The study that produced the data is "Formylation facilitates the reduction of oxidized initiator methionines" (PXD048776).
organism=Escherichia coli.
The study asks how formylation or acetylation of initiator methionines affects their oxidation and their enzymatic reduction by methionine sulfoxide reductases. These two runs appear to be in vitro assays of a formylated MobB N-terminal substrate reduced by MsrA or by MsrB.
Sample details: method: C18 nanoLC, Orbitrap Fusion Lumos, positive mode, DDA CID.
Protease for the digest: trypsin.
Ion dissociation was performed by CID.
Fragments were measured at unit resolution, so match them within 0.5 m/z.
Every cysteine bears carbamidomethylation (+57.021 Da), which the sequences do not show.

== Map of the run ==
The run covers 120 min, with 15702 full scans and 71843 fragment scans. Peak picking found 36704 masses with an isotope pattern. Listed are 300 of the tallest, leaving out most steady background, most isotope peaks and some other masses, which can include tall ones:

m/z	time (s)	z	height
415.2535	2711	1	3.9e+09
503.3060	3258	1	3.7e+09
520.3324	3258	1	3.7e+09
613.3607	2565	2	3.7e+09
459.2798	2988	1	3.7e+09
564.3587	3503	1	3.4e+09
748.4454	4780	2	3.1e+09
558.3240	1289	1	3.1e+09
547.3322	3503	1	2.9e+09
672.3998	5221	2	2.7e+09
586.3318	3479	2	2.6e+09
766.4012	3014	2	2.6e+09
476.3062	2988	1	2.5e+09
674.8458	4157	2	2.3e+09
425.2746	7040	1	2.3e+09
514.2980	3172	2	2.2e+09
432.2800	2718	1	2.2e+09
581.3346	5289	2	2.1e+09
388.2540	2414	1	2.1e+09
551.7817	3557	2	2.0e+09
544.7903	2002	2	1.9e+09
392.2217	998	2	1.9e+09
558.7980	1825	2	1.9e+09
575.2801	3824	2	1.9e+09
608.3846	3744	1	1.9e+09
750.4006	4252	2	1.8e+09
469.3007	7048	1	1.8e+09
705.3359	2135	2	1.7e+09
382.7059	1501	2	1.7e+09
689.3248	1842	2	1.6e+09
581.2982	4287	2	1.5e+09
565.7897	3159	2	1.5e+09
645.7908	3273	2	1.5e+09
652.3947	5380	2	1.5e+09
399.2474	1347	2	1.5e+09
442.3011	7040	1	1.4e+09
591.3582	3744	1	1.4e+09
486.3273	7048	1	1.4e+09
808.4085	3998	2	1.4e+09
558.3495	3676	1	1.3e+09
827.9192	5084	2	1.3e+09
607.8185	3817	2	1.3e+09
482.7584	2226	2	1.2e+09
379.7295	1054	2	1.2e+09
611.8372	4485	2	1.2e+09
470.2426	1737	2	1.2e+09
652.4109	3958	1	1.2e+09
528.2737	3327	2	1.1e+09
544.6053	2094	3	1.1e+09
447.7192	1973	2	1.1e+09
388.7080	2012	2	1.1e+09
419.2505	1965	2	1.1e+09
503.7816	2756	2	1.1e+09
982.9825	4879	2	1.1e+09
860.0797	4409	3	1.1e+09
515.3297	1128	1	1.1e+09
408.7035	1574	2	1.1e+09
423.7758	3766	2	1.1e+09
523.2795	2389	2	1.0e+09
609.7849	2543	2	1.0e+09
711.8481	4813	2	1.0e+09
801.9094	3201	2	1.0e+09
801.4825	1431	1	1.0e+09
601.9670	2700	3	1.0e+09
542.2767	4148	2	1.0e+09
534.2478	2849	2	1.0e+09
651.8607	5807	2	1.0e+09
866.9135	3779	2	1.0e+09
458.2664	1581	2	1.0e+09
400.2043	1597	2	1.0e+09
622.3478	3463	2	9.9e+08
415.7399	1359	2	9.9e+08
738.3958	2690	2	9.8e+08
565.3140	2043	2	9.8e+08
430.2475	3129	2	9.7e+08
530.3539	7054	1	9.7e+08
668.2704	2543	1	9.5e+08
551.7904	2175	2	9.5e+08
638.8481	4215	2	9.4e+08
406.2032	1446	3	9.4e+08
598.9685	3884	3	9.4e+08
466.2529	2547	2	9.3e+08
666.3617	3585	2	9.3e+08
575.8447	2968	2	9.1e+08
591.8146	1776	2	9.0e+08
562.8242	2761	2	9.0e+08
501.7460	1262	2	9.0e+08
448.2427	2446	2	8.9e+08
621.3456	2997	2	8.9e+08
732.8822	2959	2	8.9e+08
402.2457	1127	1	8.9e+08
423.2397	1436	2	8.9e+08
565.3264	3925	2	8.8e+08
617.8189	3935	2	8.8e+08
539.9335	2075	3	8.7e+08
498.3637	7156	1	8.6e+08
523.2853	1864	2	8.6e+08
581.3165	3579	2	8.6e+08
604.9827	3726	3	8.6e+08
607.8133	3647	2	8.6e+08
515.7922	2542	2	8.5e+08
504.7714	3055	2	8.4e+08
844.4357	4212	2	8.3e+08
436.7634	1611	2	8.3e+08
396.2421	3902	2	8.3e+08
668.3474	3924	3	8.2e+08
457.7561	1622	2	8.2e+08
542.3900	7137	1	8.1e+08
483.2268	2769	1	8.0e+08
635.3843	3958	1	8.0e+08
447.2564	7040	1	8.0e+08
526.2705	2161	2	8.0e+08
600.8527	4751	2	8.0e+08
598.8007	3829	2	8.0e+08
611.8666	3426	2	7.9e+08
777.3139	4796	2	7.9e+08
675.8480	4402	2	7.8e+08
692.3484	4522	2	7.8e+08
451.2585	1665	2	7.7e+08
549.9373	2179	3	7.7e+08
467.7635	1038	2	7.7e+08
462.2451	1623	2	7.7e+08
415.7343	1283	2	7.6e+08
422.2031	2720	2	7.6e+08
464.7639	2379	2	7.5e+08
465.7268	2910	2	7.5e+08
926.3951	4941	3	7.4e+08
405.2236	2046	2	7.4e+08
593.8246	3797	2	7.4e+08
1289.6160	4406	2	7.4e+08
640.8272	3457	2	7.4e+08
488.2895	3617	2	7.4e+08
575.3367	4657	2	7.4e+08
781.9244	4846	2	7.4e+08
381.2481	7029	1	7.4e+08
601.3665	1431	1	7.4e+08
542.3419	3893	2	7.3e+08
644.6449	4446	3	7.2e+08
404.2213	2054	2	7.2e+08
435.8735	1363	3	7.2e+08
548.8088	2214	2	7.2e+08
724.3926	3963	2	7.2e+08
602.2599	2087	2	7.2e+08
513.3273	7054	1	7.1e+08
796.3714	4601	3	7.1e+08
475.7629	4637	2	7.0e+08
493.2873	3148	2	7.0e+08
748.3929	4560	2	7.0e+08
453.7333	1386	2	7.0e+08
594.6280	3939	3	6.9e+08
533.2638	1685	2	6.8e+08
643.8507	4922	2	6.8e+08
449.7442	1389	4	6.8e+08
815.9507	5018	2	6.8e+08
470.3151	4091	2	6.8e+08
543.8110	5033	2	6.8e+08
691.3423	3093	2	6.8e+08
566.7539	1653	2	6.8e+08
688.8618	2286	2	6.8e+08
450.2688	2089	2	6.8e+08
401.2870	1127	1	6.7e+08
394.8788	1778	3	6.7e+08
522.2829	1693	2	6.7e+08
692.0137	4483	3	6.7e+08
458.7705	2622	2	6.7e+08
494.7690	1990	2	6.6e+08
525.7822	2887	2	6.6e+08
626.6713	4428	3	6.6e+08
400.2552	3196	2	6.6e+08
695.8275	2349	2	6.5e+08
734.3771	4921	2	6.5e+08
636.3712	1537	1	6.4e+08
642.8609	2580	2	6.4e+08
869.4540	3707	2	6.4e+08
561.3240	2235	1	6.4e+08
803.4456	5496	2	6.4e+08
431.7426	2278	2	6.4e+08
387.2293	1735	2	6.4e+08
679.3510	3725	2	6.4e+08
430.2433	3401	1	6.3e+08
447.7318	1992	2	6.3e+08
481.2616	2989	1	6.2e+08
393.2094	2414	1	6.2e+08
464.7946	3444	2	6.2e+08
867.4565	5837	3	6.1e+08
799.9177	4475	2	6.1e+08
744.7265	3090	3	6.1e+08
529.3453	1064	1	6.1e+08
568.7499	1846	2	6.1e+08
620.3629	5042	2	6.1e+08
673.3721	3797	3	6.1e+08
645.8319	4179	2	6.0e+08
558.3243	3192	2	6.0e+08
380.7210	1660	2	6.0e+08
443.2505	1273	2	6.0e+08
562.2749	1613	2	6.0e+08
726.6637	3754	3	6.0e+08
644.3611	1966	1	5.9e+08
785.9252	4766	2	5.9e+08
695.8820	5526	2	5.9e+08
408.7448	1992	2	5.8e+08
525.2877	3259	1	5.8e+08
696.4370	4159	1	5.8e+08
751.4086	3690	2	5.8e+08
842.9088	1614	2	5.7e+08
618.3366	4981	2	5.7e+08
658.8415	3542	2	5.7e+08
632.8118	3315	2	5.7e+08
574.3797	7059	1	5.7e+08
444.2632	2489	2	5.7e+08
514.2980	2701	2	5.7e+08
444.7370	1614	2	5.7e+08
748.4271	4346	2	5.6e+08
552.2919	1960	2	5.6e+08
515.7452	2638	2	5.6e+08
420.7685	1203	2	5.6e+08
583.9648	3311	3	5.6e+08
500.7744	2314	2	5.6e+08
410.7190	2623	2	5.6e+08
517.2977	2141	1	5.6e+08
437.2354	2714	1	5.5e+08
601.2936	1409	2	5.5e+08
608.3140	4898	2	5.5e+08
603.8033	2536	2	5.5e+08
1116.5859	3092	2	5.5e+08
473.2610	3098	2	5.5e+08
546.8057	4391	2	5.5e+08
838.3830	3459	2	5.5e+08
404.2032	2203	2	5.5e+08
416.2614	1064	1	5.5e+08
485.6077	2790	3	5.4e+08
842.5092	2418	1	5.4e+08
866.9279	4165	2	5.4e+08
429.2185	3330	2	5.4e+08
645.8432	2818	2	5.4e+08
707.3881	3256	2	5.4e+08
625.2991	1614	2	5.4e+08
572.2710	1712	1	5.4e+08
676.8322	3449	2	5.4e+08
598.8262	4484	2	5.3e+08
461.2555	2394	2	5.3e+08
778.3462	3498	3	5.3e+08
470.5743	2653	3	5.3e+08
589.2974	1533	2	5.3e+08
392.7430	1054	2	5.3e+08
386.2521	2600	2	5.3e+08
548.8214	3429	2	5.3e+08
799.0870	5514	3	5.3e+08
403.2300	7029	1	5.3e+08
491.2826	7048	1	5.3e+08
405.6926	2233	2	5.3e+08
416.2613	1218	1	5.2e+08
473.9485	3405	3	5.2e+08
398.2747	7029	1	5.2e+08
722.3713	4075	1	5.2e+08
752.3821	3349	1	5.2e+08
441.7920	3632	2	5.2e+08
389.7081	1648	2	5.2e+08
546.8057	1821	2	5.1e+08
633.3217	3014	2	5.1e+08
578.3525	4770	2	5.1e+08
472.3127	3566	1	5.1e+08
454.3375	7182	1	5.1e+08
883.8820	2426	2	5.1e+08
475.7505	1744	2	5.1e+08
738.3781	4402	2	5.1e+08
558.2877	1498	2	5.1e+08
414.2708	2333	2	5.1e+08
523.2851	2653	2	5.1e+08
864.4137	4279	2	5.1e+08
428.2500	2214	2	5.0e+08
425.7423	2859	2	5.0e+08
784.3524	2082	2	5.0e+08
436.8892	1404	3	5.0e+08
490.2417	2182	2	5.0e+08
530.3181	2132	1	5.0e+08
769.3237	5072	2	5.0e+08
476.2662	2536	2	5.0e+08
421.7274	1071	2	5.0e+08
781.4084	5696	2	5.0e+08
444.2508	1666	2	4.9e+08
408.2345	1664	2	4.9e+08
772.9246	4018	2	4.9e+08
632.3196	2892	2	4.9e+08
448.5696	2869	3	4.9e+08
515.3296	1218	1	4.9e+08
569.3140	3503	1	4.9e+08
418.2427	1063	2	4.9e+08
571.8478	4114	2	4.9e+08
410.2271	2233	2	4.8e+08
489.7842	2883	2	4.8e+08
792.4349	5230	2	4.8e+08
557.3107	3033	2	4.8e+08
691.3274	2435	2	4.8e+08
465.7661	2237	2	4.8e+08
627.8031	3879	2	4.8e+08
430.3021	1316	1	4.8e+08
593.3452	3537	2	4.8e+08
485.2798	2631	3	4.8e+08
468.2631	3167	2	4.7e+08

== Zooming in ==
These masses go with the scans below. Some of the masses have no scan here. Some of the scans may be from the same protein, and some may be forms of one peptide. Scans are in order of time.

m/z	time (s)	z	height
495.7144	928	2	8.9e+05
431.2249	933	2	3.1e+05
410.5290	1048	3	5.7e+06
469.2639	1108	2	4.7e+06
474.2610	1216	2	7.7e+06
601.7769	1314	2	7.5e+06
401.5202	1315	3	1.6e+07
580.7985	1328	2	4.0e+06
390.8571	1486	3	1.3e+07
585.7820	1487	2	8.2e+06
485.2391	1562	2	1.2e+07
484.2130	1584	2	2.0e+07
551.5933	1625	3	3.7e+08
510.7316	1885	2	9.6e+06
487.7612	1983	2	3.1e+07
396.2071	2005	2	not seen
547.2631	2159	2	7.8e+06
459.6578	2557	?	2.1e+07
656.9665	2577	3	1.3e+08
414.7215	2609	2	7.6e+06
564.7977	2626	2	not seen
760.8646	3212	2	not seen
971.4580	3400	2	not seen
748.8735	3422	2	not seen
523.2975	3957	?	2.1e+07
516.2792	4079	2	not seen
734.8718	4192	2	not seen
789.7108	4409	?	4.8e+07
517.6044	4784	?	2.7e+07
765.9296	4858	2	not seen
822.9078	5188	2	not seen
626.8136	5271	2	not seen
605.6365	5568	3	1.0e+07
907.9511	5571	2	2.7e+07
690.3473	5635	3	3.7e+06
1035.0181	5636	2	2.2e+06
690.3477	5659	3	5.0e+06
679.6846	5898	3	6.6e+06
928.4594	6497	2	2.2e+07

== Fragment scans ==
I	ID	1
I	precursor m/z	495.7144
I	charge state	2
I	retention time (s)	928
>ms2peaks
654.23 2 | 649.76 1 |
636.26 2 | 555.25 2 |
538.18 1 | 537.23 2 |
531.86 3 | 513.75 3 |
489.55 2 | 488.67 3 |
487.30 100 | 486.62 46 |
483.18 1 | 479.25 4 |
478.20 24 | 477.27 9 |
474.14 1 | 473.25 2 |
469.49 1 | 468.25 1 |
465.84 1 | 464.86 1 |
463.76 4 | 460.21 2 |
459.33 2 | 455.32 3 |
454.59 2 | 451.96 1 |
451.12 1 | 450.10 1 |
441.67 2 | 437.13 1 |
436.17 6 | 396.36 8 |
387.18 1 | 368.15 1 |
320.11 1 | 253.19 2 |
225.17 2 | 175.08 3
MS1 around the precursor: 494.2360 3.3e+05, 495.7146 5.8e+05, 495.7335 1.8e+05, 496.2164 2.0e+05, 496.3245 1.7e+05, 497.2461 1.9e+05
Fragment annotation: y1 +R = 175.08, y3 +NM[Oxidation] = 436.17, y5++ +HW[Dioxidation] = 396.36, y4-H2O = 636.26, b4-H2O = 537.23, p-H2O++ = 486.62, y3 isotope = 437.13
Proposed sequence: QAHW[Dioxidation]NM[Oxidation]R, 0.45

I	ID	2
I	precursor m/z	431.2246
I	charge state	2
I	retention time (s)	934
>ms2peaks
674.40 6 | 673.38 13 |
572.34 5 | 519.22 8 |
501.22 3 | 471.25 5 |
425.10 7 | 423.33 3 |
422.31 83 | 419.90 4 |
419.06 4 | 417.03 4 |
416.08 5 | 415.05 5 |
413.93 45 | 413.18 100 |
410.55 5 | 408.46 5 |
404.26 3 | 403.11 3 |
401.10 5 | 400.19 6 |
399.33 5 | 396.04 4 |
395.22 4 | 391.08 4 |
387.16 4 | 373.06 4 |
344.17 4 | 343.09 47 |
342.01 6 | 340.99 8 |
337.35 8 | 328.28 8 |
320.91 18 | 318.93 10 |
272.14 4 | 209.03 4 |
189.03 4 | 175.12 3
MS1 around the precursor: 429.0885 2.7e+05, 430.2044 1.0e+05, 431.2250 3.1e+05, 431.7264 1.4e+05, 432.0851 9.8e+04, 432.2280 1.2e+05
Fragment annotation: y1 +R = 175.12, y3 +PA = 343.09, y4 +Q = 471.25, y5 +T = 572.34, y6 +T = 673.38, y6++ = 337.35, b2 +ST = 189.03, b4 +TT = 391.08, b5 +Q = 519.22, b3-H2O = 272.14, b4-H2O = 373.06, b5-H2O = 501.22, p-H2O++ = 422.31, y6 isotope = 674.40
Proposed sequence: STTTQPAR, 0.99

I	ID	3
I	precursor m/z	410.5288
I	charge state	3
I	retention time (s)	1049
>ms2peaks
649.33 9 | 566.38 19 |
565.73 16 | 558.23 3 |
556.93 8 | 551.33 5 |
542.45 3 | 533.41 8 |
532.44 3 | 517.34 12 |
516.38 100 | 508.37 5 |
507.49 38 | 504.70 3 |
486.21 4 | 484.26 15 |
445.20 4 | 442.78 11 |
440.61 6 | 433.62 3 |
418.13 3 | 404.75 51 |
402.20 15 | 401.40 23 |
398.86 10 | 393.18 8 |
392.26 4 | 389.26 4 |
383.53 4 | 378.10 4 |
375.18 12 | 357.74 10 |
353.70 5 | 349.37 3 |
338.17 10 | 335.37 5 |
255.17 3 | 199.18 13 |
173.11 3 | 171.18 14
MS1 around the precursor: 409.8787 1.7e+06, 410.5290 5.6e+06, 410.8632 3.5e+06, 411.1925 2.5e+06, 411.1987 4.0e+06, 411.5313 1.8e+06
Fragment annotation: y7++ = 442.78, y8++ +M[Oxidation] = 516.38, y9++ +V = 565.73, b2 +VV = 199.18, b9++ = 542.45, y8-H2O++ = 507.49, y9-H2O++ = 556.93, a2 = 171.18, p-H2O+++ = 404.75
Proposed sequence: VVM[Oxidation]SNHDFHK, 0.95

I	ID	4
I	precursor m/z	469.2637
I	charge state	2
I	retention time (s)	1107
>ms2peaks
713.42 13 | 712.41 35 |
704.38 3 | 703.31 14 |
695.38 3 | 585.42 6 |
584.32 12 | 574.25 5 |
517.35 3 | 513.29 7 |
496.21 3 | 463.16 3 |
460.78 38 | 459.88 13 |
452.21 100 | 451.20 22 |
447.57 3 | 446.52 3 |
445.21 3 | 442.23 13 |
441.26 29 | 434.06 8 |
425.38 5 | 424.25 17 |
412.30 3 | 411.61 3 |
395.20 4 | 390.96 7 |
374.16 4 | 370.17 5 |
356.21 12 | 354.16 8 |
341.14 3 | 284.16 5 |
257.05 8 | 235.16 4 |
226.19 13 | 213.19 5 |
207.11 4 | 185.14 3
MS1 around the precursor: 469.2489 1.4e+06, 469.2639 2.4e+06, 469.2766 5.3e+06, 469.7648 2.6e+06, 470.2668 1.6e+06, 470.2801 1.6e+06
Fragment annotation: y4 = 442.23, y5 +A = 513.29, y6 +A = 584.32, y7 +Q = 712.41, b2 +PQ = 226.19, b3 +Q = 354.16, b5 +AA = 496.21, y4-H2O = 424.25, y7-NH3 = 695.38, y4-H2O isotope = 425.38, y6 isotope = 585.42, y7 isotope = 713.42
Proposed sequence: PQQAAPVAR, 0.98

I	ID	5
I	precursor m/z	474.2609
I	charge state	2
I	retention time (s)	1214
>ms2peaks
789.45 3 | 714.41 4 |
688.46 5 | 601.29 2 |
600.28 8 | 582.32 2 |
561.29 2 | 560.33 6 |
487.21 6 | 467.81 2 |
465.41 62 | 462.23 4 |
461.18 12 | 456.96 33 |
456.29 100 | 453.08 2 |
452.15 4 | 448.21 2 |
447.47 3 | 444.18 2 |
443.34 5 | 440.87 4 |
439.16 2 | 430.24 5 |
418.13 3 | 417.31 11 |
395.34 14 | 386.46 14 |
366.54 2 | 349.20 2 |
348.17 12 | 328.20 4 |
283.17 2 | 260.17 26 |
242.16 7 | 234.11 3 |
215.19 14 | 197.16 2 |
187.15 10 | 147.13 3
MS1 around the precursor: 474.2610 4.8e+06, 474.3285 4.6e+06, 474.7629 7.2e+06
Fragment annotation: y1 +K = 147.13, y2 +S = 234.11, y3 +N = 348.17, y4 +I = 461.18, y5 +V = 560.33, y6 +Q = 688.46, y7 +T = 789.45, y7++ = 395.34, b3 +GTT = 260.17, b5 +QV = 487.21, b6 +I = 600.28, b7 +N = 714.41, y4-H2O = 443.34, y7-H2O++ = 386.46, b3-H2O = 242.16, b6-H2O = 582.32, p-H2O++ = 465.41, y4 isotope = 462.23, y5 isotope = 561.29, b6 isotope = 601.29
Proposed sequence: GTTQVINSK, 0.99

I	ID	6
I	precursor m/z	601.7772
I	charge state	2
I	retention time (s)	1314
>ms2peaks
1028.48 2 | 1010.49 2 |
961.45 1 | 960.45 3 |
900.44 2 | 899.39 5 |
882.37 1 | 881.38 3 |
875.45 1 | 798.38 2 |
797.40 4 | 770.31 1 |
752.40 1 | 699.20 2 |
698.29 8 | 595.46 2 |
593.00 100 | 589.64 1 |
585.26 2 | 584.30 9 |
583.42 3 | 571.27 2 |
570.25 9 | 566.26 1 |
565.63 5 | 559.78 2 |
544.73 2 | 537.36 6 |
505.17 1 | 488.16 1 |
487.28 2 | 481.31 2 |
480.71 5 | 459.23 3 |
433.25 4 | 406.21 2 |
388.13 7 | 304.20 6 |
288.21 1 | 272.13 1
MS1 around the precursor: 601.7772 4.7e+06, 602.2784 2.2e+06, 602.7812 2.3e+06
Fragment annotation: y2 +ER = 304.20, y3 +E = 433.25, y4 +H = 570.25, y5 +Q = 698.29, y6 +V = 797.40, y7 +M[Dioxidation] = 960.45, y7++ = 480.71, y8++ +L = 537.36, b3 +ELM[Dioxidation] = 406.21, b7 = 899.39, b8 +E = 1028.48, b3-H2O = 388.13, b4-H2O = 487.28, b6-H2O = 752.40, b7-H2O = 881.38, b8-H2O = 1010.49, p-H2O++ = 593.00, y4 isotope = 571.27, y5 isotope = 699.20, y6 isotope = 798.38, b7 isotope = 900.44, y7 isotope = 961.45
Proposed sequence: ELM[Dioxidation]VQHEER, 0.90

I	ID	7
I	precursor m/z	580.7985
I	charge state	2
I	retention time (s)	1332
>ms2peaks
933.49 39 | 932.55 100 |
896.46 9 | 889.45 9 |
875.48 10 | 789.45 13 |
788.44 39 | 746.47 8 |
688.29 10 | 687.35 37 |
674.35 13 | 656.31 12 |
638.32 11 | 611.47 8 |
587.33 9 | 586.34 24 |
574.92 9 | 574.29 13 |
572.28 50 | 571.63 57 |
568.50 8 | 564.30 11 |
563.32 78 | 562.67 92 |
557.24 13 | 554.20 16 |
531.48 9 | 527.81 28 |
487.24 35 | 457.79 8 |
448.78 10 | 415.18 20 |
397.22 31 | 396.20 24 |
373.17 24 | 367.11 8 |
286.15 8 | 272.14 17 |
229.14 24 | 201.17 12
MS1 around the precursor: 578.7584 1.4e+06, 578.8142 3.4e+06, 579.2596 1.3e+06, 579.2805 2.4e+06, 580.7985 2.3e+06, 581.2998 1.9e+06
Fragment annotation: y2 +PR = 272.14, y4 +NT = 487.24, y5 +V = 586.34, y6 +T = 687.35, y7 +T = 788.44, y8 +S = 875.48, y9 +G = 932.55, y10++ +E = 531.48, b2 +VE = 229.14, b3 +G = 286.15, b7 = 674.35, b9 +NT = 889.45, b6-H2O = 557.24, b7-H2O = 656.31, a2 = 201.17, b4 or y3 = 373.17, p-H2O++ = 571.63, y5 isotope = 587.33, y6 isotope = 688.29, y7 isotope = 789.45, y9 isotope = 933.49
Proposed sequence: VEGSTTVNTPR, 0.99

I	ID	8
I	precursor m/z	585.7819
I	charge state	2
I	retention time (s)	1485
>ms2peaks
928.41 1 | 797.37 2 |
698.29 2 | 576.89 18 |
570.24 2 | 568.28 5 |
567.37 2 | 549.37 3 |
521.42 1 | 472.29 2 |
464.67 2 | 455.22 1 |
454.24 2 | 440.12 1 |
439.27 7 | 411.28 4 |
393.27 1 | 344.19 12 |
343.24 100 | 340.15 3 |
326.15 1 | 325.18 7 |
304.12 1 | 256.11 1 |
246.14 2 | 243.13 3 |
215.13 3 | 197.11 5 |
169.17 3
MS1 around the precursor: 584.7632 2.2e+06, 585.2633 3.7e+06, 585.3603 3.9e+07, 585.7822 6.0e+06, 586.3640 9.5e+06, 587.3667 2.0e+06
Fragment annotation: y2 +ER = 304.12, b2 +EL = 243.13, a2 = 215.13, p-H2O++ = 576.89
Proposed sequence: ELMVQHEER, 0.90

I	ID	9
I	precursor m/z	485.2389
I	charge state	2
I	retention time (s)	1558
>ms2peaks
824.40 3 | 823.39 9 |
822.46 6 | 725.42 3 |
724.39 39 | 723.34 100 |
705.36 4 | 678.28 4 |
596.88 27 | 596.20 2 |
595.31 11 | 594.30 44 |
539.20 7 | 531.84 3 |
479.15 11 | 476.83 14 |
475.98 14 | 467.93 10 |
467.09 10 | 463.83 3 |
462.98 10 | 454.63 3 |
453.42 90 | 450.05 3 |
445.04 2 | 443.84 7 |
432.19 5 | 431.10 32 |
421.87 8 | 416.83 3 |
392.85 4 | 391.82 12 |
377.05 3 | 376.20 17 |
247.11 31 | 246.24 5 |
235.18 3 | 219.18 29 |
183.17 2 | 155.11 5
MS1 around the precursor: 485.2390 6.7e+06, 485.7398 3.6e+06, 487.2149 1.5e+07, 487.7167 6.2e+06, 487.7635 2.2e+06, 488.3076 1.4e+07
Fragment annotation: y2 +VK = 246.24, y4 +GQ = 431.10, y5 +Y = 594.30, y6 +E = 723.34, y7 +V = 822.46, b2 +M[Oxidation]V = 247.11, b3 +E = 376.20, b4 +Y = 539.20, b5 +G = 596.20, b7 +QV = 823.39, y6-H2O = 705.36, a2 = 219.18, b3 isotope = 377.05, y4 isotope = 432.19, y5 isotope = 595.31, b7 isotope = 824.40
Proposed sequence: M[Oxidation]VEYGQVK, 0.99

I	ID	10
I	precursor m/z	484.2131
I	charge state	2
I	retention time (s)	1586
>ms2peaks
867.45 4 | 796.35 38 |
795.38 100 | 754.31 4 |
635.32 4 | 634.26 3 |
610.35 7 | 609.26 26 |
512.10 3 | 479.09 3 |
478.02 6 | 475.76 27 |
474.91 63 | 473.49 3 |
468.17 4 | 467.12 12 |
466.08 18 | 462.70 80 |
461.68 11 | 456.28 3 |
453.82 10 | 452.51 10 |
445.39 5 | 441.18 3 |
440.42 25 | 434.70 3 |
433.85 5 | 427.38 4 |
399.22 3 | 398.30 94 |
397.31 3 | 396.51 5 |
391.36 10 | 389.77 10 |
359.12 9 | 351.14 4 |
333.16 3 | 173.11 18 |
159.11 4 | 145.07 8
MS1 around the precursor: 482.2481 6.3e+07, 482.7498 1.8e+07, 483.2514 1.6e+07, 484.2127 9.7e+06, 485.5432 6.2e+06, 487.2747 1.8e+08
Fragment annotation: y3 +M[Oxidation]GK = 351.14, y5 +EE = 609.26, y6 +W = 795.38, y6++ = 398.30, y7++ +A = 433.85, b2 +TA = 173.11, b3 +W = 359.12, y3-H2O = 333.16, a2 = 145.07, p-H2O++ = 474.91, immonium W = 159.11, y5 isotope = 610.35, y6 isotope = 796.35
Proposed sequence: TAWEEM[Oxidation]GK, 0.95

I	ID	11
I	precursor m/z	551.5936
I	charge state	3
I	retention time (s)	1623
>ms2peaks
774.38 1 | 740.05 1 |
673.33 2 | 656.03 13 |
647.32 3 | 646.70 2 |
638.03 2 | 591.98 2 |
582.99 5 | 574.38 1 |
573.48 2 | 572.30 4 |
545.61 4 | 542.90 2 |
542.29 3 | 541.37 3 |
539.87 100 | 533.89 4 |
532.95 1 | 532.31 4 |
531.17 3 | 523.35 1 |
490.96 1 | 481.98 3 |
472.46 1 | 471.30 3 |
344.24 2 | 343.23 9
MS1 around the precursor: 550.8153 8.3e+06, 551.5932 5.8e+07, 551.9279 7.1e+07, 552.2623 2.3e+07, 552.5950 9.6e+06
Compared with scan 2, the neutral mass is about 791.32 Da heavier. Shared peaks include that scan's y3, y4, y5 and y6.
Fragment annotation: y3 +PAR = 343.23, y4 +Q = 471.30, y5 +T = 572.30, y6 +T = 673.33, b9++ = 541.37, b10++ +T = 591.98, b11++ +Q = 656.03, b9-H2O++ = 532.31, y4 isotope = 472.46, y5 isotope = 573.48
Proposed sequence: YHFEQSSTTTQPAR, 0.90

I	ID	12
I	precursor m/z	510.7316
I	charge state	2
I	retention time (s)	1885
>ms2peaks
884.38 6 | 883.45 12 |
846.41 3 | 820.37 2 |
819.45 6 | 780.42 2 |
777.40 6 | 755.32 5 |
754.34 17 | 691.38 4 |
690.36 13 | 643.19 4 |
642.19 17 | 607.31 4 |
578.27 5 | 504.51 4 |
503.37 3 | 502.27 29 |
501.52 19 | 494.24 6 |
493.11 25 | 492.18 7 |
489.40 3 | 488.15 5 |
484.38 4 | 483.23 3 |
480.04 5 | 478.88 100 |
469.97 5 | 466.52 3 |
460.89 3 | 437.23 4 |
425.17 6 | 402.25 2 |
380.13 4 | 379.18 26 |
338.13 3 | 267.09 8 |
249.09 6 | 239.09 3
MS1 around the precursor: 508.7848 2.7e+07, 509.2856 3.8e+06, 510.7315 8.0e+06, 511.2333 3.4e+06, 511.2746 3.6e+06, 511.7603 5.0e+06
Fragment annotation: y3 +GFR = 379.18, y5 +LD = 607.31, y6 +M[Oxidation] = 754.34, y7 +E = 883.45, b2 +HE = 267.09, b5 +M[Oxidation]LD = 642.19, b7 +GF = 846.41, b2-H2O = 249.09, a2 = 239.09, p-H2O++ = 501.52, y3 isotope = 380.13, b5 isotope = 643.19, y6 isotope = 755.32, y7 isotope = 884.38
Proposed sequence: HEM[Oxidation]LDGFR, 0.99

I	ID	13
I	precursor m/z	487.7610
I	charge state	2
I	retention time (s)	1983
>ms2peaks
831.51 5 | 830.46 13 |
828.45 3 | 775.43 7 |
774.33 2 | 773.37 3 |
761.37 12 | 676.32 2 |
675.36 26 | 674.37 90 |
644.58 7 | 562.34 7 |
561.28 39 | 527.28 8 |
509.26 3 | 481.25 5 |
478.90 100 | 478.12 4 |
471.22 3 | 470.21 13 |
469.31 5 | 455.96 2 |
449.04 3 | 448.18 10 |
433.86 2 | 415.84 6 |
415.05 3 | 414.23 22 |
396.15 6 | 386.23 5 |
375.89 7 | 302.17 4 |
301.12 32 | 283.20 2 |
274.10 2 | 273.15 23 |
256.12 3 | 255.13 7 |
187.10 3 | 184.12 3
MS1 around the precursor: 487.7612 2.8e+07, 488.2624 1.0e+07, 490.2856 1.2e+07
Fragment annotation: y4 = 448.18, y5 +I = 561.28, y6 +I = 674.37, y7 +V = 773.37, y8 +G = 830.46, y8++ = 415.84, b4 = 301.12, b5 +I = 414.23, b6 +I = 527.28, b9 +DAD = 828.45, b3-H2O = 184.12, b4-H2O = 283.20, b5-H2O = 396.15, b6-H2O = 509.26, a4 = 273.15, a5 = 386.23, p-H2O++ = 478.90, b5 isotope = 415.05, y4 isotope = 449.04, y5 isotope = 562.34, y6 isotope = 675.36, y8 isotope = 831.51
Proposed sequence: GSGVIIDADK, 0.99

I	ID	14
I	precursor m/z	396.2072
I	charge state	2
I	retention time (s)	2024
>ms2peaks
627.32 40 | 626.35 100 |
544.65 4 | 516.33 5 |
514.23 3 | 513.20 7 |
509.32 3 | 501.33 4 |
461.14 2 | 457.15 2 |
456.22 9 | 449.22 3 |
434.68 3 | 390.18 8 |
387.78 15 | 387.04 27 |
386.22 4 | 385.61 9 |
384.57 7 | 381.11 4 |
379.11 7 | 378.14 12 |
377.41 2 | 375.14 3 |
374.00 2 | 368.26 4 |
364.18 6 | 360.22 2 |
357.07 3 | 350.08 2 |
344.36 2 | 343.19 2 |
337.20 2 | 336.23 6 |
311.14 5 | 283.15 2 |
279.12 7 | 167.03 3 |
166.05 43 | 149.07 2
Fragment annotation: y1 +M[Oxidation] = 166.05, y2 +I = 279.12, y3 +G = 336.23, y4 +L = 449.22, b3 +RGE = 343.19, b4 +L = 456.22, b5 +G = 513.20, b6 +I = 626.35, p-H2O++ = 387.04, b4 isotope = 457.15, b5 isotope = 514.23, b6 isotope = 627.32
Proposed sequence: RGELGIM[Oxidation], 0.98

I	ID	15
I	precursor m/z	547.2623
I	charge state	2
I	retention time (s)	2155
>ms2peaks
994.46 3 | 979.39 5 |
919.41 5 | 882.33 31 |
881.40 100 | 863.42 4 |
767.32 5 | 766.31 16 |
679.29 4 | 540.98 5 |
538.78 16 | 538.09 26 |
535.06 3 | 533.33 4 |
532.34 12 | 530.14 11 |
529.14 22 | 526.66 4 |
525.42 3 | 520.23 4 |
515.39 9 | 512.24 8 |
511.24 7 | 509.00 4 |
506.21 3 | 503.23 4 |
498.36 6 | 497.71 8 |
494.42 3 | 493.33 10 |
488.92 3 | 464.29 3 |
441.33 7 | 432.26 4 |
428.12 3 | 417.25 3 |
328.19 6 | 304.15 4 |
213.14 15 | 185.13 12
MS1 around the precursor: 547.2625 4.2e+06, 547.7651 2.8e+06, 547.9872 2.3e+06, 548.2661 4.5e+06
Fragment annotation: y2 +ER = 304.15, y3 +L = 417.25, y4 +D = 532.34, y5 +M[Oxidation] = 679.29, y6 +S = 766.31, y7 +D = 881.40, y7++ = 441.33, y8 +L = 994.46, y8++ = 497.71, b2 +VL = 213.14, b3 +D = 328.19, b8 = 919.41, y7-H2O = 863.42, a2 = 185.13, p-H2O++ = 538.09, y4 isotope = 533.33, y6 isotope = 767.32, y7 isotope = 882.33
Proposed sequence: VLDSM[Oxidation]DLER, 0.99

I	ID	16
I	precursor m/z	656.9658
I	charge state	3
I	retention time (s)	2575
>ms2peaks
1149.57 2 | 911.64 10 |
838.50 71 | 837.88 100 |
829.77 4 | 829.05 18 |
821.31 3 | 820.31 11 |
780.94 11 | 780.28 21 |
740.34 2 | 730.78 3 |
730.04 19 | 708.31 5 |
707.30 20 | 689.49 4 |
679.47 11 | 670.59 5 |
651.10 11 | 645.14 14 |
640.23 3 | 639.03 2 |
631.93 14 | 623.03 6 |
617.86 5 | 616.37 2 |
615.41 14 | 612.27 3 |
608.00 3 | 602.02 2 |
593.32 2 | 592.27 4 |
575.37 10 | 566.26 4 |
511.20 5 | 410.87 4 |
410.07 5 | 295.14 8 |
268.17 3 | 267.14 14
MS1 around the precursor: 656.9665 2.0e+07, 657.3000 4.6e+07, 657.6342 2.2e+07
Fragment annotation: nothing assigned
Proposed sequence: unidentified

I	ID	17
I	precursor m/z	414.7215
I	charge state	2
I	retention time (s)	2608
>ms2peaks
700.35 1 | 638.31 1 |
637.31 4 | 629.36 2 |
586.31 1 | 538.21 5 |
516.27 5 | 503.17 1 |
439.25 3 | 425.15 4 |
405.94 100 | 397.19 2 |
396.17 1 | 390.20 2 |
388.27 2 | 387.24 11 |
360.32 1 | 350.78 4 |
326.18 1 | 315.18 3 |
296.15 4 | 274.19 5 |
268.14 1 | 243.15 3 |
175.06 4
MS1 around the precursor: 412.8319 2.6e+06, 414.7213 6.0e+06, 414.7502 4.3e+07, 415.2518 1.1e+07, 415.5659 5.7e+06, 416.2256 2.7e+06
Fragment annotation: y3 +AVH = 326.18, y4 +I = 439.25, y6++ +NF = 350.78, b3 +GAN = 243.15, b4 +F = 390.20, p-H2O++ = 405.94
Proposed sequence: GANFIAVH, 0.75

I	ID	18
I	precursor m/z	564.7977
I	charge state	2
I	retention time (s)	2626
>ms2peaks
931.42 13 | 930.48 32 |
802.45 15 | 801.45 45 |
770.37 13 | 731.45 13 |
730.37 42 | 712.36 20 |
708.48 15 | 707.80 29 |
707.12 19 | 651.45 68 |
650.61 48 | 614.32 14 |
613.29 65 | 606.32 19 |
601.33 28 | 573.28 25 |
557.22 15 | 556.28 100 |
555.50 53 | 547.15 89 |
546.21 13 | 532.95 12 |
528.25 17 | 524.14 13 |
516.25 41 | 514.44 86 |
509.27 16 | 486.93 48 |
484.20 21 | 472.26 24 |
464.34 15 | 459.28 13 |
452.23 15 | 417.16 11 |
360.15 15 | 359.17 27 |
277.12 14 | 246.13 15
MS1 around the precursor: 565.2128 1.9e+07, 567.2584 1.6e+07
Fragment annotation: y2 +AR = 246.13, y3 +I = 359.17, y4 +I = 472.26, y5 +E = 601.33, y6 +E = 730.37, y7 +A = 801.45, y8 +E = 930.48, y9++ +P = 514.44, b5 = 528.25, b7 +EI = 770.37, y6-H2O = 712.36, p-H2O++ = 555.50, y6 isotope = 731.45, y7 isotope = 802.45, y8 isotope = 931.42
Proposed sequence: TPEAEEIIAR, 0.99

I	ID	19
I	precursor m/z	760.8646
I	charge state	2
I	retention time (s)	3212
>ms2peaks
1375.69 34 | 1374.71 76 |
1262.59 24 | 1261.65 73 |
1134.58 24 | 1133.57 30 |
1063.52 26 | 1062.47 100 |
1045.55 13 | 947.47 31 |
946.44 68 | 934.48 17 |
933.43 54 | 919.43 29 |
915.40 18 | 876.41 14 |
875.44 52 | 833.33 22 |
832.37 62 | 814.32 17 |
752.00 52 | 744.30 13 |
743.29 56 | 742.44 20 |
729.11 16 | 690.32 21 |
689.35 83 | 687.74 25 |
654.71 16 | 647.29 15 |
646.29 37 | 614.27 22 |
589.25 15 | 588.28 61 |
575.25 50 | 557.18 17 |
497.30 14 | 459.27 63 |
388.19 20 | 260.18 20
Fragment annotation: y2 +IQ = 260.18, y3 +Q = 388.19, y4 +A = 459.27, y5 +E = 588.28, y6 +T = 689.35, y8 +DA = 875.44, y9 +A = 946.44, y10 +V = 1045.55, b5 = 575.25, b6 +A = 646.29, b8 +DA = 832.37, b9 +T = 933.43, b10 +E = 1062.47, b11 +A = 1133.57, b12 +Q = 1261.65, b13 +I = 1374.71, y7-H2O = 742.44, b5-H2O = 557.18, b7-H2O = 743.29, b8-H2O = 814.32, b9-H2O = 915.40, p-H2O++ = 752.00, y5 isotope = 589.25, b6 isotope = 647.29, y6 isotope = 690.32, b8 isotope = 833.33, y8 isotope = 876.41, b9 isotope = 934.48, y9 isotope = 947.47, b10 isotope = 1063.52, b11 isotope = 1134.58, b12 isotope = 1262.59, b13 isotope = 1375.69
Proposed sequence: YTPNVADATEAQIQ, 0.99

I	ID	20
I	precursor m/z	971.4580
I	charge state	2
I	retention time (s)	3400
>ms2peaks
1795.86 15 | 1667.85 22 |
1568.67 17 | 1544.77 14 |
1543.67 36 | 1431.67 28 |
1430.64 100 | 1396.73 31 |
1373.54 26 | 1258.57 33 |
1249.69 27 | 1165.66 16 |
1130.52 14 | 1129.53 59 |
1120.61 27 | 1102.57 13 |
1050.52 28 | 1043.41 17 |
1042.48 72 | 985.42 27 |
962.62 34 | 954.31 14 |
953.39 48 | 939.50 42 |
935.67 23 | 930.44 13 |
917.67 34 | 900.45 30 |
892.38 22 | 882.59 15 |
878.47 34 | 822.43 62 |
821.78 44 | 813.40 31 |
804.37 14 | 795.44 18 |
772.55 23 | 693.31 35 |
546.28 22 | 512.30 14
Fragment annotation: y5 = 546.28, y6 +M[Oxidation] = 693.31, y7 +E = 822.43, y8 +Y = 985.42, y9 +G = 1042.48, y10 +S = 1129.53, y11 +E = 1258.57, y12 +D = 1373.54, y13 +G = 1430.64, y14 +L = 1543.67, y14++ = 772.55, y15++ +V = 821.78, y16++ +I = 878.47, b5 = 512.30, b8 +GDE = 813.40, b9 +S = 900.45, b11 +GY = 1120.61, b12 +E = 1249.69, b13 +M[Oxidation] = 1396.73, b15 +GD = 1568.67, b16 +V = 1667.85, b17 +Q = 1795.86, y7-H2O = 804.37, b8-H2O = 795.44, b9-H2O = 882.59, b10-H2O = 939.50, b11-H2O = 1102.57, p-H2O++ = 962.62, y9 isotope = 1043.41, y10 isotope = 1130.52, y13 isotope = 1431.67, y14 isotope = 1544.77
Proposed sequence: SVIVLGDESGYEM[Oxidation]GDVQK, 0.99

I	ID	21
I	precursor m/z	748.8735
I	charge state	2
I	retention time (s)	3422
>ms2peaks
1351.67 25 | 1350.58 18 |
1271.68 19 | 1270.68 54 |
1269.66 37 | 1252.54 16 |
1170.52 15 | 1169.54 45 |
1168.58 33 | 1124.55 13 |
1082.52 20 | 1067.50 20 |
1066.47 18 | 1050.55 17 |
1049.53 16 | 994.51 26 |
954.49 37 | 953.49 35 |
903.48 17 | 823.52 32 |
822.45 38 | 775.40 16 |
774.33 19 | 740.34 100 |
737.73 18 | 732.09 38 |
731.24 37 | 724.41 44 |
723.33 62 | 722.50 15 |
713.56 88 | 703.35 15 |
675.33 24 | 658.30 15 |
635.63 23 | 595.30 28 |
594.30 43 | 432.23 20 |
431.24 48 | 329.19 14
Compared with scan 9, this peptide measures about 527.27 Da heavier. The peaks in common include that scan's y4, y5, y6 and y7. Shifted by that mass: that scan's b2 to 774.33 (b7 here), b3 to 903.48 (b8 here), b4 to 1066.47 (b9 here), b7 to 1350.58 (b12 here).
Fragment annotation: y4 = 431.24, y5 +Y = 594.30, y6 +E = 723.33, y7 +V = 822.45, y8 +M = 953.49, y10 +SQ = 1168.58, y11 +T = 1269.66, y11++ = 635.63, b3 +NLT = 329.19, b6 +SQM = 675.33, b7 +V = 774.33, b8 +E = 903.48, b9 +Y = 1066.47, b12 +GQV = 1350.58, y11-NH3 = 1252.54, b6-NH3 = 658.30, b9-NH3 = 1049.53, p-H2O++ = 740.34
Proposed sequence: NLTSQMVEYGQVK, 0.99

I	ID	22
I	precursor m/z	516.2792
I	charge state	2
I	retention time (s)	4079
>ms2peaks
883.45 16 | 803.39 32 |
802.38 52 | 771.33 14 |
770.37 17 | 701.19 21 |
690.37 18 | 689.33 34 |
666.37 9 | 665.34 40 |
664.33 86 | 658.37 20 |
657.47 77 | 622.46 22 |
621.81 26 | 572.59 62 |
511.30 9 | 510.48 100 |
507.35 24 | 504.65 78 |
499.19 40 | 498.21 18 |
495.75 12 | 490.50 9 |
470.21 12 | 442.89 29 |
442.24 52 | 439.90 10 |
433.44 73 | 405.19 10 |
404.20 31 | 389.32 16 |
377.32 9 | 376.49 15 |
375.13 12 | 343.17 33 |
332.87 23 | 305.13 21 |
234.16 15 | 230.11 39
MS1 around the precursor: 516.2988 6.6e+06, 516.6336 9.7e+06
Fragment annotation: y2 +PN = 230.11, y3 +L = 343.17, y4 +V = 442.24, y6 +SQ = 657.47, b4 = 375.13, b7 +SQV = 689.33, b8 +L = 802.38, p-H2O++ = 507.35, y6 isotope = 658.37, b7 isotope = 690.37, b8 isotope = 803.39
Proposed sequence: GAFVSQVLPN, 0.75

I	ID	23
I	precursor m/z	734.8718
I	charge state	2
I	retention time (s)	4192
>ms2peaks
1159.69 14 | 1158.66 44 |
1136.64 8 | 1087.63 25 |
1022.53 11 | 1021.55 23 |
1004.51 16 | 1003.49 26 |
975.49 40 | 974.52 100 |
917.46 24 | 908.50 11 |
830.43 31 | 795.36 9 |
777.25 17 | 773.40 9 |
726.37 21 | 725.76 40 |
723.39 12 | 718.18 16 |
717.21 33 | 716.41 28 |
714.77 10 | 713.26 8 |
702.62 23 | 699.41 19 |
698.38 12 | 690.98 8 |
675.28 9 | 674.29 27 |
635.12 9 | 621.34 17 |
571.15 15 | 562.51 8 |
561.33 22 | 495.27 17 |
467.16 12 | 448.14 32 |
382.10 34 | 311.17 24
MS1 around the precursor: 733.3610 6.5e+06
Compared with scan 13, this peptide measures about 494.22 Da heavier. Recurring here: scan 13's y4, y5, y6, y7 and y8. Shifted by that mass: that scan's b4 to 795.36 (b8 here), b5 to 908.50 (b9 here), b6 to 1021.55 (b10 here).
Fragment annotation: y4 = 448.14, y5 +I = 561.33, y6 +I = 674.29, y7 +V = 773.40, y8 +G = 830.43, y9 +S = 917.46, y10 +G = 974.52, y11 +L = 1087.63, y12 +A = 1158.66, b2 +FM[Dioxidation] = 311.17, b3 +A = 382.10, b4 +L = 495.27, b8 = 795.36, b9 +I = 908.50, b10 +I = 1021.55, b11 +D = 1136.64, b6-H2O = 621.34, b10-H2O = 1003.49, a4 = 467.16, p-H2O++ = 725.76, y5 isotope = 562.51, y6 isotope = 675.28, y10 isotope = 975.49, b10-H2O isotope = 1004.51, b10 isotope = 1022.53, y12 isotope = 1159.69
Proposed sequence: FM[Dioxidation]ALGSGVIIDADK, 0.90

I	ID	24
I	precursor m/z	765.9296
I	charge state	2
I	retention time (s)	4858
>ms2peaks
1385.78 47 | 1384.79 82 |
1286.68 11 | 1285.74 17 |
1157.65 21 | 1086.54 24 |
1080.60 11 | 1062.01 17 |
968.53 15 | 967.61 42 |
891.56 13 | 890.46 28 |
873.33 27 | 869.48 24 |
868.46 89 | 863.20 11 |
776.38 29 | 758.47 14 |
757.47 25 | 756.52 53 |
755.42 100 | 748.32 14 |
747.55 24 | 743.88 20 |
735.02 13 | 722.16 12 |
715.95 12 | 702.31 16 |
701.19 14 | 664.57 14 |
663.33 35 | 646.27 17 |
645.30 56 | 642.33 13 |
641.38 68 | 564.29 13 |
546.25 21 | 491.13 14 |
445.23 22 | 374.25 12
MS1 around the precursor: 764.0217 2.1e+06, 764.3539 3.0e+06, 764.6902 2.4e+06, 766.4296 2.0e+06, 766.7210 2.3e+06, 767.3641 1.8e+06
Fragment annotation: y3 +QVK = 374.25, y4 +A = 445.23, y6 +PV = 641.38, y7 +N = 755.42, y8 +L = 868.46, y9 +V = 967.61, y10 +L = 1080.60, b5 = 564.29, b6 +V = 663.33, b7 +L = 776.38, b8 +N = 890.46, b10 +PV = 1086.54, b11 +A = 1157.65, b12 +Q = 1285.74, b13 +V = 1384.79, b5-H2O = 546.25, b6-H2O = 645.30, b8-NH3 = 873.33, y6 isotope = 642.33, b6-H2O isotope = 646.27, y7 isotope = 756.52, y8 isotope = 869.48, b8 isotope = 891.56, y9 isotope = 968.53, b12 isotope = 1286.68, b13 isotope = 1385.78
Proposed sequence: SFSELVLNPVAQVK, 0.99

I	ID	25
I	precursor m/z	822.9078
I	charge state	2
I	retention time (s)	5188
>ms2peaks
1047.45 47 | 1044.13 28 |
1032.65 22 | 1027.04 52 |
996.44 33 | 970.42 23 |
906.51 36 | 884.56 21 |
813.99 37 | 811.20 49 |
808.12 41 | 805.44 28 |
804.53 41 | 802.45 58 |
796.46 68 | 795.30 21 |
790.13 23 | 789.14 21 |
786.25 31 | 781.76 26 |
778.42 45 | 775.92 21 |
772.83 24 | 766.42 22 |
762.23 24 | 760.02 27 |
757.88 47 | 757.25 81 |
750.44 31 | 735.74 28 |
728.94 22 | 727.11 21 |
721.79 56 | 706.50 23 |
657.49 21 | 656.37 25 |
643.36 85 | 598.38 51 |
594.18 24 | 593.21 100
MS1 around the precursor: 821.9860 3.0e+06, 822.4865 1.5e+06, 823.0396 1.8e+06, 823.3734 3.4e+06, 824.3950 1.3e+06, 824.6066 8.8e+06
Fragment annotation: y6 = 598.38, y10 = 996.44, b7 = 706.50, b10 +DPE = 1047.45, p-H2O++ = 813.99
Proposed sequence: DIPPPEGDPEGPLQAL, 0.55

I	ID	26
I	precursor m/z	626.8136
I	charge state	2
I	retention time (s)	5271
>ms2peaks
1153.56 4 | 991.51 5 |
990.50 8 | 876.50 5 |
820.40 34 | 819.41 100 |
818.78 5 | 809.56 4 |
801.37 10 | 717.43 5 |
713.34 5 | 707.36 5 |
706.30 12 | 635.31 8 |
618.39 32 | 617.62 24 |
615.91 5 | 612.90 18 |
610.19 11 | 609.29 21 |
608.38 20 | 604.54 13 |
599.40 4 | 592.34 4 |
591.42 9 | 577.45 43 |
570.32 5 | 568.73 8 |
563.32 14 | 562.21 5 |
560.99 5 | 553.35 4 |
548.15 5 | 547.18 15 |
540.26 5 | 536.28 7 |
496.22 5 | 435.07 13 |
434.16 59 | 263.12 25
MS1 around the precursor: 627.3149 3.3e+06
Fragment annotation: y2 +PF = 263.12, y4 +GN = 434.16, y5 +I = 547.18, y7 +VA = 717.43, y11 = 1153.56, b5 = 536.28, b6 +V = 635.31, b7 +A = 706.30, b8 +I = 819.41, b9 +G = 876.50, b10 +N = 990.50, b8-H2O or y8-NH3 = 801.37, p-H2O++ = 617.62, y4 isotope = 435.07, y5 isotope = 548.15, b7 isotope = 707.36, b8 isotope = 820.40, b10 isotope = 991.51
Proposed sequence: VGDYTVAIGNPF, 0.99

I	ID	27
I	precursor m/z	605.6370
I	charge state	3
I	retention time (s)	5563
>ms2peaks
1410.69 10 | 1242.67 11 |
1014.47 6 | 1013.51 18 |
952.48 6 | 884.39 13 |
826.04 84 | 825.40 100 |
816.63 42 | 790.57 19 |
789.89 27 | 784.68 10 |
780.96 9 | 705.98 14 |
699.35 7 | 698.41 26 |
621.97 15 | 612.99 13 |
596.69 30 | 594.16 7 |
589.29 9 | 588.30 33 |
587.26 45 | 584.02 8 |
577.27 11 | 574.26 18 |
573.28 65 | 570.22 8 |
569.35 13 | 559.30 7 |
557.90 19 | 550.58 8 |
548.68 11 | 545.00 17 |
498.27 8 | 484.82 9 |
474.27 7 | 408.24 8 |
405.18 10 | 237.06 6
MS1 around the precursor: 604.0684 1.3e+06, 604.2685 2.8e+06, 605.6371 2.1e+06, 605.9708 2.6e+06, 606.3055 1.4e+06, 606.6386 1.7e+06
Fragment annotation: y2 +AF = 237.06, y4 +PA = 405.18, y6 +PA = 573.28, y10++ = 559.30, b5 = 498.27, b6 +A = 569.35, b7 +E = 698.41, b8 +W = 884.39, b9 +E = 1013.51, b10++ +T = 557.90, b11 +Q = 1242.67, b11++ = 621.97, b13 +PA = 1410.69, b13++ = 705.98, b15++ +PA = 789.89, b16++ +A = 825.40, b10-H2O++ = 548.68, b11-H2O++ = 612.99, b15-H2O++ = 780.96, b16-H2O++ = 816.63, y6 isotope = 574.26, b7 isotope = 699.35, b9 isotope = 1014.47
Proposed sequence: LAAIEAEWETQPAPAAF, 0.99

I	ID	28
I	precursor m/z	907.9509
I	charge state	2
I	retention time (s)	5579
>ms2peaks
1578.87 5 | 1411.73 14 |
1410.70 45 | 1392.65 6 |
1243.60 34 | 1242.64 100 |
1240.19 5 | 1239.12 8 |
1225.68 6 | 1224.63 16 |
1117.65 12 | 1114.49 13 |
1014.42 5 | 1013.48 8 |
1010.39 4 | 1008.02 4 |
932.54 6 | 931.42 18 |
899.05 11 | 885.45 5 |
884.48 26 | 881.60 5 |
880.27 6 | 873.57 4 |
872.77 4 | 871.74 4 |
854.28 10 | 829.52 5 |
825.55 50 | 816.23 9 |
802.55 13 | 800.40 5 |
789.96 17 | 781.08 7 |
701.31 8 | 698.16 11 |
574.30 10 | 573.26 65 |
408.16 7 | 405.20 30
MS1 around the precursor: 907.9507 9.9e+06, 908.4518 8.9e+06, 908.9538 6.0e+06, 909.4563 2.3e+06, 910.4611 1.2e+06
Same neutral mass as scan 27, in a different charge state and at about the same time. Shared peaks include scan 27's b7, b8, b9, b11, b13, y4 and y6.
Fragment annotation: y4 = 405.20, y6 +PA = 573.26, y7 +Q = 701.31, y8 +T = 802.55, y9 +E = 931.42, y10 +W = 1117.65, b7 = 698.16, b8 +W = 884.48, b9 +E = 1013.48, b10 +T = 1114.49, b11 +Q = 1242.64, b13 +PA = 1410.70, b15 +PA = 1578.87, b11-H2O = 1224.63, b13-H2O = 1392.65, p-H2O++ = 899.05, y6 isotope = 574.30, b8 isotope = 885.45, y9 isotope = 932.54, b9 isotope = 1014.42, b11 isotope = 1243.60, b13 isotope = 1411.73
Proposed sequence: LAAIEAEWETQPAPAAF, 0.90

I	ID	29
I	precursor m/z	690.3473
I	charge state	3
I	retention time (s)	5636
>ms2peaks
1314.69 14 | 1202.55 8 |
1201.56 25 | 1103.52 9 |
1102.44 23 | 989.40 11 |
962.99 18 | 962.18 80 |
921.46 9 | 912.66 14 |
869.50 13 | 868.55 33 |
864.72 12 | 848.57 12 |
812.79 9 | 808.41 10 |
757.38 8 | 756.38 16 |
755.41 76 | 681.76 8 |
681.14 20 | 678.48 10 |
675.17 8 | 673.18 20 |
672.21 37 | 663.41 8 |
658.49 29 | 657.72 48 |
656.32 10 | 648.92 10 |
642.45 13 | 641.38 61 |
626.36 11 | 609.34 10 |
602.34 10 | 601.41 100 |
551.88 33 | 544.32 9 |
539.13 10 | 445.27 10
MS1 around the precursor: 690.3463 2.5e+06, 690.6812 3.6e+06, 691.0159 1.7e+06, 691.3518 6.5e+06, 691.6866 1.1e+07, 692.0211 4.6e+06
Relative to scan 24, this peptide measures about 538.18 Da heavier. Shared peaks include that scan's y4, y6, y7 and y8. Shifted by that mass: that scan's b5 to 1102.44 (b9 here), b6 to 1201.56 (b10 here), b7 to 1314.69 (b11 here).
Fragment annotation: y4 = 445.27, y5 +V = 544.32, y6 +P = 641.38, y7 +N = 755.41, y8 +L = 868.55, b4 = 539.13, b5 +S = 626.36, b8 +FSE = 989.40, b9 +L = 1102.44, b9++ = 551.88, b10 +V = 1201.56, b10++ = 601.41, b11 +L = 1314.69, b11++ = 657.72, b14++ +NPV = 812.79, b15++ +A = 848.57, b16++ +Q = 912.66, b17++ +V = 962.18, y12++ or b11-H2O++ = 648.92, y6 isotope = 642.45, y7 isotope = 756.38, y8 isotope = 869.50, b9 isotope = 1103.52, b10 isotope = 1202.55
Proposed sequence: M[Dioxidation]EM[Oxidation]VSFSELVLNPVAQVK, 0.85

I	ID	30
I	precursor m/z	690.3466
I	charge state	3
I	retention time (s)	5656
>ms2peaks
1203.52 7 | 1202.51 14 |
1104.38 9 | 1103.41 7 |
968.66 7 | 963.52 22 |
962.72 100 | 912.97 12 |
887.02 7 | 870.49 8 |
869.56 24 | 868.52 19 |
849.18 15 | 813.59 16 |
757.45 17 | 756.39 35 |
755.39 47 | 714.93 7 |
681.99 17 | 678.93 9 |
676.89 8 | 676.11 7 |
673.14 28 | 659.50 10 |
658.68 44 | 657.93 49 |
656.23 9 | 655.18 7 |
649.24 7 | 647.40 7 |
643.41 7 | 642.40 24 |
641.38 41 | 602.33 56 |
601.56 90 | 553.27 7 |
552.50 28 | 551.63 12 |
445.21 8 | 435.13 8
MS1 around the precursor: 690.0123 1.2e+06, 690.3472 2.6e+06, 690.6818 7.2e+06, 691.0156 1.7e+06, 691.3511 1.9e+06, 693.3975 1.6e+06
Fragment annotation: y4 = 445.21, y6 +PV = 641.38, y7 +N = 755.39, y8 +L = 868.52, b9++ = 551.63, b10++ +V = 601.56, b11++ +L = 657.93, b12++ +N = 714.93
Proposed sequence: M[Oxidation]EM[Dioxidation]VSFSELVLNPVAQVK, 0.35

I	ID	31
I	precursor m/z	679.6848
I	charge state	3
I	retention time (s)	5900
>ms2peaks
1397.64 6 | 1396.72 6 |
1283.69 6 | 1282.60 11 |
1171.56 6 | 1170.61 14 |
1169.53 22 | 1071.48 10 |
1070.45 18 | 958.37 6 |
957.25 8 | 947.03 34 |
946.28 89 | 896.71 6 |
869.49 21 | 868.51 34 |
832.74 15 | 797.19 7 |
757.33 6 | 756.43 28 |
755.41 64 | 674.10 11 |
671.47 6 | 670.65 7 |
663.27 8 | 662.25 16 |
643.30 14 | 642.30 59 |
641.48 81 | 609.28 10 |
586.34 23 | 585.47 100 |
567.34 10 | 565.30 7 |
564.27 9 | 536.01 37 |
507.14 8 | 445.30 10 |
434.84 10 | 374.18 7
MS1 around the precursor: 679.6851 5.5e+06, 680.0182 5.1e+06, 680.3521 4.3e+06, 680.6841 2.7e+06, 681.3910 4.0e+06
Against scan 29, the neutral mass is about 31.99 Da lighter. The peaks in common include that scan's y4, y6, y7 and y8. Shifted by that mass, divided by the ion's charge: scan 29's b4 to 507.14, b8 to 957.25, b9 to 1070.45, b9++ to 536.01, b10 to 1169.53.
Fragment annotation: y3 +QVK = 374.18, y4 +A = 445.30, y6 +PV = 641.48, y7 +N = 755.41, y8 +L = 868.51, y8++ = 434.84, b4 = 507.14, b8 = 957.25, b9 +L = 1070.45, b9++ = 536.01, b10 +V = 1169.53, b10++ = 585.47, b11 +L = 1282.60, b12 +N = 1396.72, b14++ +PV = 797.19, b15++ +A = 832.74, b16++ +Q = 896.71, b17++ +V = 946.28, y7 isotope = 756.43, y8 isotope = 869.49, b9 isotope = 1071.48, b10 isotope = 1170.61, b11 isotope = 1283.69, b12 isotope = 1397.64
Proposed sequence: M[Oxidation]EMVSFSELVLNPVAQVK, 0.50 or MEM[Oxidation]VSFSELVLNPVAQVK, 0.40
The fragments leave the site open.

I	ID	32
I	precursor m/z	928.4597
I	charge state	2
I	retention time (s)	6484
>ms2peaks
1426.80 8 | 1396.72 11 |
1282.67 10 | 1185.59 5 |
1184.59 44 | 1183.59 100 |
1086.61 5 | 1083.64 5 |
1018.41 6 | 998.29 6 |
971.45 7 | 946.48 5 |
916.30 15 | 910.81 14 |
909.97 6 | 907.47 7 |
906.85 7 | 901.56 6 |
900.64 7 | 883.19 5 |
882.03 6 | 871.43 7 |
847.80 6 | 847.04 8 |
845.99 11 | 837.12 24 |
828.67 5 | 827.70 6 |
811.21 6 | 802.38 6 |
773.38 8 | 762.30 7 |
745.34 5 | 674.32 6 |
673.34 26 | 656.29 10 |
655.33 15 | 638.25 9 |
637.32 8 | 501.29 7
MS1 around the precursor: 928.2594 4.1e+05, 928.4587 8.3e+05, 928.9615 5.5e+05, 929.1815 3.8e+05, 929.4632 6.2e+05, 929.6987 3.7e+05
Fragment annotation: y6 = 773.38, y8 +PT = 971.45, y9 +D = 1086.61, y10 +P = 1183.59, y11 +V = 1282.67, y12 +N = 1396.72, b7 = 673.34, b11 = 1083.64, b14 +PFV = 1426.80, b7-H2O = 655.33, b7 isotope = 674.32, y10 isotope = 1184.59
Proposed sequence: ASTSINVPDPTPFVTYF, 0.90

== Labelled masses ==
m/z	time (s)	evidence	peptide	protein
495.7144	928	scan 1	QAHW[Dioxidation]NM[Oxidation]R (only a guess)	dps, if the peptide is right
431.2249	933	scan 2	STTTQPAR	cydA
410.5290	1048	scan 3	VVM[Oxidation]SNHDFHK	aroD
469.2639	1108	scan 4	PQQAAPVAR	ftsN
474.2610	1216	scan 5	GTTQVINSK	dps
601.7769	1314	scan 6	ELM[Dioxidation]VQHEER	cydA
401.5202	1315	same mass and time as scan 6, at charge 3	ELM[Dioxidation]VQHEER	cydA
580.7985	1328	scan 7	VEGSTTVNTPR	degP
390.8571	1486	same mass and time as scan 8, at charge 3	ELMVQHEER	cydA
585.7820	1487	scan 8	ELMVQHEER	cydA
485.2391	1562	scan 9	M[Oxidation]VEYGQVK	degP
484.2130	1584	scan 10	TAWEEM[Oxidation]GK	yebC
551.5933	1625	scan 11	YHFEQSSTTTQPAR	cydA
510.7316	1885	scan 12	HEM[Oxidation]LDGFR	dps
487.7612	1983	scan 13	GSGVIIDADK	degP
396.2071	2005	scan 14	RGELGIM[Oxidation]	degP
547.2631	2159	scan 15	VLDSM[Oxidation]DLER	lepA
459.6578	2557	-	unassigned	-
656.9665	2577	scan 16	unassigned	-
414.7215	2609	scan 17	GANFIAVH (uncertain)	dps, if the peptide is right
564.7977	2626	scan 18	TPEAEEIIAR	aroD
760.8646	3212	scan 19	YTPNVADATEAQIQ	cydA
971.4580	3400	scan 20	SVIVLGDESGYEM[Oxidation]GDVQK	cydA
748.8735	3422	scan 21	NLTSQMVEYGQVK	degP
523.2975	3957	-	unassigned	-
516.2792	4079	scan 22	GAFVSQVLPN (uncertain)	degP, if the peptide is right
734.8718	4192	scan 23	FM[Dioxidation]ALGSGVIIDADK	degP
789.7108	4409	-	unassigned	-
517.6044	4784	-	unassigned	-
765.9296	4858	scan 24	SFSELVLNPVAQVK	cydA
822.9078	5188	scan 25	DIPPPEGDPEGPLQAL (uncertain)	lepA, if the peptide is right
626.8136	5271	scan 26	VGDYTVAIGNPF	degP
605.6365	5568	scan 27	LAAIEAEWETQPAPAAF	cydA
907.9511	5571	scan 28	LAAIEAEWETQPAPAAF	cydA
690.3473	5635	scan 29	M[Dioxidation]EM[Oxidation]VSFSELVLNPVAQVK	cydA
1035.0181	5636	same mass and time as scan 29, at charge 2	M[Dioxidation]EM[Oxidation]VSFSELVLNPVAQVK	cydA
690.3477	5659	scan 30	M[Oxidation]EM[Dioxidation]VSFSELVLNPVAQVK (only a guess)	cydA, if the peptide is right
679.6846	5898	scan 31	M[Oxidation]EMVSFSELVLNPVAQVK (site uncertain)	cydA
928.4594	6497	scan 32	ASTSINVPDPTPFVTYF	ydjA

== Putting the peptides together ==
- Scans 2, 6, 8, 11, 19, 20, 24, 27, 28, 29 and 31: 8 peptides of Cytochrome bd-I ubiquinol oxidase subunit 1 (cydA, P0ABJ9). These scans cover residues 166-183, 233-250, 253-269, 309-317, 360-373 and 509-522 of its 522 residues. Scan 30 may belong here too.
- Scans 3 and 18: 2 peptides of 3-dehydroquinate dehydratase (aroD, Q8X5X7). These scans cover residues 138-157 of its 252 residues.
- Scans 5 and 12: 2 peptides of DNA protection during starvation protein (dps, P0ABT3). These scans cover residues 63-70 and 93-101 of its 167 residues. Scans 1 and 17 may belong here too.
- Scans 7, 9, 13, 14, 21, 23 and 26: 7 peptides of Periplasmic serine endoprotease DegP (degP, P0C0V1). These scans cover residues 57-67, 110-123, 186-197 and 275-294 of its 474 residues. Scan 22 may belong here too.